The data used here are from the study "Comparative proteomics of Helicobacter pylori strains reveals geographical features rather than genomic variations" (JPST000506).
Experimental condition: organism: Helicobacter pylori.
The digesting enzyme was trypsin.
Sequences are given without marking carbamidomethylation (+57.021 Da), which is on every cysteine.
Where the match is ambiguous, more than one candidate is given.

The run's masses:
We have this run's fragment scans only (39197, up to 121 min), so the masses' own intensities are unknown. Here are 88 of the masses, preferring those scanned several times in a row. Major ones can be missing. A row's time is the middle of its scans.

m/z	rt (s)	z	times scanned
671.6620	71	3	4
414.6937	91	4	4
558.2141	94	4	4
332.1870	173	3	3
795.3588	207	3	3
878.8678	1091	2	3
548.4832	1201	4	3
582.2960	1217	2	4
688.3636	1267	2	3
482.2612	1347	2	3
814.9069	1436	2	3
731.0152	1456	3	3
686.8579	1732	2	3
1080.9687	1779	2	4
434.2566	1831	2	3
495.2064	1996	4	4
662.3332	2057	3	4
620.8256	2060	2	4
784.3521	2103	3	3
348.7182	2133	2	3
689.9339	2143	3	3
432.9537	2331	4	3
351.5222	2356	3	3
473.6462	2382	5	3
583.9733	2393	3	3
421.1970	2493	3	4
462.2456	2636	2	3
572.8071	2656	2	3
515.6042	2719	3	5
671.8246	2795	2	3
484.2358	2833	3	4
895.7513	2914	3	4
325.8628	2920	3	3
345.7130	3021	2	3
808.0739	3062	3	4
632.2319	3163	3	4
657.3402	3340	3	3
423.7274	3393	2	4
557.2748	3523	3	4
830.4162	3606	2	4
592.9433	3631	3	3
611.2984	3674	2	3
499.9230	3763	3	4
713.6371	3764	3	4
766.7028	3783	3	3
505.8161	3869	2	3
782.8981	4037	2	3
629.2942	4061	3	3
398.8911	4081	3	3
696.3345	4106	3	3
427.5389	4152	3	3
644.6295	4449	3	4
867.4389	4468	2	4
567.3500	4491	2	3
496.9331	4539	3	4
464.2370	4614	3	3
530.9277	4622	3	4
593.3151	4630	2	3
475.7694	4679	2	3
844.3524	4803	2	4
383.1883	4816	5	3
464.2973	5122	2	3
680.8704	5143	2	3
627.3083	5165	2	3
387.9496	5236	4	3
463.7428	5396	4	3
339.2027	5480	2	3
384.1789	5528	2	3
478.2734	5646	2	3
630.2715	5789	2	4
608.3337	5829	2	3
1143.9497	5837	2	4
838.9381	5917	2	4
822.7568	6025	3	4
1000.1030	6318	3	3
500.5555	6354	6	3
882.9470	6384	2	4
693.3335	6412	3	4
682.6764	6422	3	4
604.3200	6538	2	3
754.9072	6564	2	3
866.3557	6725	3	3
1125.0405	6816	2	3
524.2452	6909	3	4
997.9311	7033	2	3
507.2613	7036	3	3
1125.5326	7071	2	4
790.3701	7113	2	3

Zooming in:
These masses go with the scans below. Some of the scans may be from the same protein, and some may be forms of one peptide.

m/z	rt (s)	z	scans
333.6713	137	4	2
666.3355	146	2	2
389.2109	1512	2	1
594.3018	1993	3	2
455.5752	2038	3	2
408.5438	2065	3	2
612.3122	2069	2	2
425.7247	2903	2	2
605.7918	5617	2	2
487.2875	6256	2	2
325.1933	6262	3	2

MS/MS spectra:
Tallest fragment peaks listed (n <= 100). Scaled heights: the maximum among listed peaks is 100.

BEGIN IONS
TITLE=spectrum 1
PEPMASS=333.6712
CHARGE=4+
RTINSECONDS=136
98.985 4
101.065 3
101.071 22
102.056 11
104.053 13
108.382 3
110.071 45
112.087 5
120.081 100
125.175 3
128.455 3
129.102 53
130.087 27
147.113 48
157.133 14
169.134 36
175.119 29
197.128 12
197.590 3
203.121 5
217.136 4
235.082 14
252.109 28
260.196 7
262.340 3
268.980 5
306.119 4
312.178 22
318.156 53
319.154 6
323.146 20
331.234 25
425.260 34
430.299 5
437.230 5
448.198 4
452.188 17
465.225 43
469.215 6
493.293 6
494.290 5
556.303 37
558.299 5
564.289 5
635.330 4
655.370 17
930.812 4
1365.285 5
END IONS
Best candidate: NHAEQPVMIHR (99%)
Annotation: 175.12 [y1] | 312.18 [y2] | 425.26 [y3] | 556.30 [y4] | 655.37 [y5] | 252.11 [b2] | 323.15 [b3] | 452.19 [b4] | 235.08 [b2-NH3] | 306.12 [b3-NH3] | 101.07 [imm. Q] | 102.06 [imm. E] | 104.05 [imm. M] | 110.07 [imm. H] | 112.09 [imm. R-NH3]

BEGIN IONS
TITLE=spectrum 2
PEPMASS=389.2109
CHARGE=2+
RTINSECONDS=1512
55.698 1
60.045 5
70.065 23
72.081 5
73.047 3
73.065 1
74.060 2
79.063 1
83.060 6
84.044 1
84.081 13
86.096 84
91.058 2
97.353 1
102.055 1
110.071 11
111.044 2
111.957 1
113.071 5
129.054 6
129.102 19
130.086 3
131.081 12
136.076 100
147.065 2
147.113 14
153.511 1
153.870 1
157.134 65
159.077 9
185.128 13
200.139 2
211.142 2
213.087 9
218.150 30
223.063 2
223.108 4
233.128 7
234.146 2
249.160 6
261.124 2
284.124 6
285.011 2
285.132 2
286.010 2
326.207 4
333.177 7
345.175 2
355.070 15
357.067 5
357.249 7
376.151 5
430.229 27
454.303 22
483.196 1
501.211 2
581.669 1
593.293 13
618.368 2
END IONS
Best candidate: ALYPDAK (98%)
Annotation: 147.11 [y1] | 218.15 [y2] | 333.18 [y3] | 430.23 [y4] | 593.29 [y5] | 185.13 [b2] | 129.10 [y1-H2O] | 130.09 [y1-NH3] | 200.14 [y2-H2O] | 345.18 [y6-NH3++] | 157.13 [a2] | 213.09 [int. PD] | 233.13 [int. YP-CO] | 261.12 [int. YP] | 284.12 [int. PDA] | 376.15 [int. YPD] | 70.07 [imm. P] | 84.08 [imm. K-NH3] | 86.10 [imm. L/I] | 136.08 [imm. Y]

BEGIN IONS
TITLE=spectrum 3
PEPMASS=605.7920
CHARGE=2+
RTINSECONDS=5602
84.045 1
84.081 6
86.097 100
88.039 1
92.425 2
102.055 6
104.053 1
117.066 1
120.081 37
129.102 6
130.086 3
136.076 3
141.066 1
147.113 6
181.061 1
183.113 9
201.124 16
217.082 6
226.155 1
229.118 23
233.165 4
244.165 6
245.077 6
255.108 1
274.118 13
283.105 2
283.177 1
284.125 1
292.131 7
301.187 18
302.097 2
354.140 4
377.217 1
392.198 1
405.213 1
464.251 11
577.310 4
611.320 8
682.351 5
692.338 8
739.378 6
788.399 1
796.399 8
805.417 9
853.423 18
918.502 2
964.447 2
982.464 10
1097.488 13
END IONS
Best candidate: IDEGGGAFYGPK (99%)
Annotation: 147.11 [y1] | 244.17 [y2] | 301.19 [y3] | 464.25 [y4] | 611.32 [y5] | 682.35 [y6] | 739.38 [y7] | 796.40 [y8] | 853.42 [y9] | 982.46 [y10] | 1097.49 [y11] | 229.12 [b2] | 129.10 [y1-H2O] | 130.09 [y1-NH3] | 226.16 [y2-H2O] | 283.18 [y3-H2O] | 964.45 [y10-H2O] | 201.12 [a2] | 217.08 [int. DE-CO] | 245.08 [int. DE] | 302.10 [int. DEG] | 84.05 [imm. E-H2O] | 84.08 [imm. K-NH3] | 86.10 [imm. L/I] | 88.04 [imm. D] | 102.06 [imm. E] | 120.08 [imm. F] | 136.08 [imm. Y]

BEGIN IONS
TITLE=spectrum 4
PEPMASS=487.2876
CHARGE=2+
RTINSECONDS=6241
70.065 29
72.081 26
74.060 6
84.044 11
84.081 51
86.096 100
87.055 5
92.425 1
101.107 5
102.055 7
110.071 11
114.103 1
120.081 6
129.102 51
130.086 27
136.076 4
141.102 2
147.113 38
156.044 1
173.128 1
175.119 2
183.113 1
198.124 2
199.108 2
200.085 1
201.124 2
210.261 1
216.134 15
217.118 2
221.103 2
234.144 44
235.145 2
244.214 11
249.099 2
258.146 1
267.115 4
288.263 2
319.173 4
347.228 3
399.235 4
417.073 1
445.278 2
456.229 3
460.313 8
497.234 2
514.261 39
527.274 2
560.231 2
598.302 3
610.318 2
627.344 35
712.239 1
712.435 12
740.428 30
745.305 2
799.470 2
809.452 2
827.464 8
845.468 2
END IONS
Best candidate: RIEDLLSK (99%)
Annotation: 147.11 [y1] | 234.14 [y2] | 347.23 [y3] | 460.31 [y4] | 399.24 [b3] | 514.26 [b4] | 627.34 [b5] | 740.43 [b6] | 827.46 [b7] | 129.10 [y1-H2O] | 130.09 [y1-NH3] | 216.13 [y2-H2O] | 217.12 [y2-NH3] | 497.23 [b4-NH3] | 610.32 [b5-NH3] | 809.45 [b7-H2O] | 712.44 [a6] | 799.47 [a7] | 173.13 [int. LS-CO] | 183.11 [int. LS-H2O] | 201.12 [int. LS] | 84.04 [imm. E-H2O] | 84.08 [imm. K-NH3] | 86.10 [imm. L/I] | 101.11 [imm. K] | 102.06 [imm. E]

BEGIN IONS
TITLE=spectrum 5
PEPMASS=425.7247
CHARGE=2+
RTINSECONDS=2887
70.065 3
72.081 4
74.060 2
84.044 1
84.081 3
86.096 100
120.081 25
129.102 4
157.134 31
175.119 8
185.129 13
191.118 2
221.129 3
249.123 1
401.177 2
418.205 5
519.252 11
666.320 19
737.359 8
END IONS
Best candidate: LAFTNER (99%)
Annotation: 175.12 [y1] | 418.21 [y3] | 519.25 [y4] | 666.32 [y5] | 737.36 [y6] | 185.13 [b2] | 401.18 [y3-NH3] | 157.13 [a2] | 221.13 [int. FT-CO] | 249.12 [int. FT] | 74.06 [imm. T] | 84.04 [imm. E-H2O] | 86.10 [imm. L/I] | 120.08 [imm. F]

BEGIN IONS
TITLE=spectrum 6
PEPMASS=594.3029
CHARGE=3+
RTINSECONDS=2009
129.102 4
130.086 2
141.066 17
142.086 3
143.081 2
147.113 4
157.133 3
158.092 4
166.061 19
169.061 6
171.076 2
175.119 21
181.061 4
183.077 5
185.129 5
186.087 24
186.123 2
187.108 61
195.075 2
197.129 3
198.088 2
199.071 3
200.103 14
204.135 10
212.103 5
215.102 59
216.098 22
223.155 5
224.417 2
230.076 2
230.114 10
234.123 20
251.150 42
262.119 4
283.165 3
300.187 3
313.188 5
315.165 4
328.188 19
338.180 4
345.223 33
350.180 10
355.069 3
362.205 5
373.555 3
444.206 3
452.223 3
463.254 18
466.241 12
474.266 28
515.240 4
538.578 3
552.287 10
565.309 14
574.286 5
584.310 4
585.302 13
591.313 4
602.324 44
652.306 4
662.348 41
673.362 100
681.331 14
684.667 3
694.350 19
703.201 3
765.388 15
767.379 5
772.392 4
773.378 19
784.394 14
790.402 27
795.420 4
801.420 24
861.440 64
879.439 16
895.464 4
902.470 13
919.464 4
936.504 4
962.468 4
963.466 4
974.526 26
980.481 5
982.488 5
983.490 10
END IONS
Best candidate: IHSQVEANTQAQEGLR (99%)
Annotation: 175.12 [y1] | 345.22 [y3] | 474.27 [y4] | 602.32 [y5] | 673.36 [y6] | 801.42 [y7] | 902.47 [y8] | 251.15 [b2] | 338.18 [b3] | 466.24 [b4] | 565.31 [b5] | 694.35 [b6] | 765.39 [b7] | 879.44 [b8] | 980.48 [b9] | 158.09 [y1-NH3] | 584.31 [y5-H2O] | 585.30 [y5-NH3] | 784.39 [y7-NH3] | 962.47 [b9-H2O] | 223.16 [a2] | 315.17 [int. SQV] | 444.21 [int. SQVE] | 452.22 [int. HSQV] | 963.47 [b9-H2O isotope]

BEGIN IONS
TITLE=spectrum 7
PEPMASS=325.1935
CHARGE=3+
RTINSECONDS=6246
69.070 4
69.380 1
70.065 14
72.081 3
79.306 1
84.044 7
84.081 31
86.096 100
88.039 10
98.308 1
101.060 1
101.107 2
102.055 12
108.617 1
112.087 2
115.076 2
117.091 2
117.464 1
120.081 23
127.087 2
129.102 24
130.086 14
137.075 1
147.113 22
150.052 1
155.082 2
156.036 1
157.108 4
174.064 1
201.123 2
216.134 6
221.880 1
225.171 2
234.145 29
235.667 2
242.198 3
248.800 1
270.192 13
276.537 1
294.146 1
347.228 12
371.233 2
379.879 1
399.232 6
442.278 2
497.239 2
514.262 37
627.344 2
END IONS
The same neutral mass as scan 4, in a different charge state and at about the same time. The peaks in common include that scan's b3, b4, b5, y1, y2 and y3.
Best candidate: RIEDLLSK (99%)
Annotation: 147.11 [y1] | 234.15 [y2] | 347.23 [y3] | 270.19 [b2] | 399.23 [b3] | 514.26 [b4] | 627.34 [b5] | 129.10 [y1-H2O] | 130.09 [y1-NH3] | 216.13 [y2-H2O] | 127.09 [b2-NH3++] | 497.24 [b4-NH3] | 242.20 [a2] | 201.12 [int. LS] | 84.04 [imm. E-H2O] | 84.08 [imm. K-NH3] | 86.10 [imm. L/I] | 88.04 [imm. D] | 101.11 [imm. K] | 102.06 [imm. E] | 112.09 [imm. R-NH3]

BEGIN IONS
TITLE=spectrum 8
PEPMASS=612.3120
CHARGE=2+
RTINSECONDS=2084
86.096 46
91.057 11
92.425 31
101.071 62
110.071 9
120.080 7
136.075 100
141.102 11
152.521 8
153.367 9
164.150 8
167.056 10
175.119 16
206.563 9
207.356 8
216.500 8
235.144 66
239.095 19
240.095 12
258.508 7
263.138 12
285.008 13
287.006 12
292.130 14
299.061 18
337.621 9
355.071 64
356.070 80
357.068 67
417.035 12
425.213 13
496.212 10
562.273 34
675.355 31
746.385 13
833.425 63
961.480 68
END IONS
Best candidate: VYQSALHSYR (99%)
Annotation: 175.12 [y1] | 425.21 [y3] | 562.27 [y4] | 675.36 [y5] | 746.39 [y6] | 833.43 [y7] | 961.48 [y8] | 263.14 [b2] | 235.14 [a2] | 292.13 [int. YQ] | 86.10 [imm. L/I] | 101.07 [imm. Q] | 110.07 [imm. H] | 136.08 [imm. Y]

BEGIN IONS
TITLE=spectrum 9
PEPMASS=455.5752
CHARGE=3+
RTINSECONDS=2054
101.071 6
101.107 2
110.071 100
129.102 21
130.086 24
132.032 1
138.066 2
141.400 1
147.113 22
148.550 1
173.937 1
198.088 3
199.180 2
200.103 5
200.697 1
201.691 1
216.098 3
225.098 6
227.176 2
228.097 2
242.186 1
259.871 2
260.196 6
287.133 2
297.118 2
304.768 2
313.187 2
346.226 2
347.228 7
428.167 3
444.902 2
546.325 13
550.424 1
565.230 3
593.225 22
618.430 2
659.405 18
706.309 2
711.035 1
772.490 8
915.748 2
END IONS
Best candidate: HSCAHLLAQSLK (99%)
Annotation: 147.11 [y1] | 260.20 [y2] | 347.23 [y3] | 546.33 [y5] | 659.41 [y6] | 772.49 [y7] | 225.10 [b2] | 593.23 [b5] | 297.12 [b5++] | 706.31 [b6] | 129.10 [y1-H2O] | 130.09 [y1-NH3] | 242.19 [y2-H2O] | 565.23 [a5] | 198.09 [int. QS-H2O] | 199.18 [int. LL-CO] | 200.10 [int. AQ] | 216.10 [int. QS] | 227.18 [int. LL] | 287.13 [int. AQS] | 313.19 [int. LAQ] | 101.07 [imm. Q] | 101.11 [imm. K] | 110.07 [imm. H]

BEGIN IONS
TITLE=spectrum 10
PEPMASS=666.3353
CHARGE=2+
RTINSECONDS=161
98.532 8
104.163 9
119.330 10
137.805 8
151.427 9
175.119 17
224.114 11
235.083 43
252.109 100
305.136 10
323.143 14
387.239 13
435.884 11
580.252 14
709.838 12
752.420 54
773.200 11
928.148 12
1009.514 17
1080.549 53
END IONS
Same neutral mass as scan 1, at another charge and at about the same time. Recurring here: that scan's b2, b3 and y1.
Best candidate: NHAEQPVMIHR (90%)
Annotation: 175.12 [y1] | 752.42 [y6] | 1009.51 [y8] | 1080.55 [y9] | 252.11 [b2] | 323.14 [b3] | 580.25 [b5] | 235.08 [b2-NH3] | 305.14 [b3-H2O] | 224.11 [a2]

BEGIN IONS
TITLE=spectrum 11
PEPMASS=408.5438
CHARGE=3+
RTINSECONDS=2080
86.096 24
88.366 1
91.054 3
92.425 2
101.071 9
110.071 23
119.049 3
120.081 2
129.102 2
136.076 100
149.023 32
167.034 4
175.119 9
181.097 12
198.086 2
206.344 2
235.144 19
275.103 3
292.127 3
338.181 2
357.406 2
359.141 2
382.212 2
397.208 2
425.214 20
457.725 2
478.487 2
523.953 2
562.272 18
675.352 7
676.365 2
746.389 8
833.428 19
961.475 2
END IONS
The same neutral mass as scan 8, in a different charge state and at about the same time. Recurring here: that scan's y1, y3, y4, y5, y6, y7 and y8.
Best candidate: VYQSALHSYR (99%)
Annotation: 175.12 [y1] | 338.18 [y2] | 425.21 [y3] | 562.27 [y4] | 675.35 [y5] | 746.39 [y6] | 833.43 [y7] | 961.48 [y8] | 235.14 [a2] | 292.13 [int. YQ] | 86.10 [imm. L/I] | 101.07 [imm. Q] | 110.07 [imm. H] | 136.08 [imm. Y]

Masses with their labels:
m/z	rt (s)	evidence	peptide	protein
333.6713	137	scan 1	NHAEQPVMIHR	thrS
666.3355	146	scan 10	NHAEQPVMIHR	thrS
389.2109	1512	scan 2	ALYPDAK	thrS
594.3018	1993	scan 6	IHSQVEANTQAQEGLR	Tetratricopeptide repeat protein (A0AB36KEG4)
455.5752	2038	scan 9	HSCAHLLAQSLK	thrS
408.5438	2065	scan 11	VYQSALHSYR	thrS
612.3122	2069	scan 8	VYQSALHSYR	thrS
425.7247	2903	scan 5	LAFTNER	a variant or close relative of thrS
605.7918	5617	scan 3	IDEGGGAFYGPK	thrS
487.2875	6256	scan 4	RIEDLLSK	a variant or close relative of thrS
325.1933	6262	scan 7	RIEDLLSK	a variant or close relative of thrS

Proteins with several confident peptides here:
- Scans 1, 2, 3, 4, 5, 7, 8, 9, 10 and 11: 7 peptides of Threonine--tRNA ligase (thrS, P56071) or of its close relatives.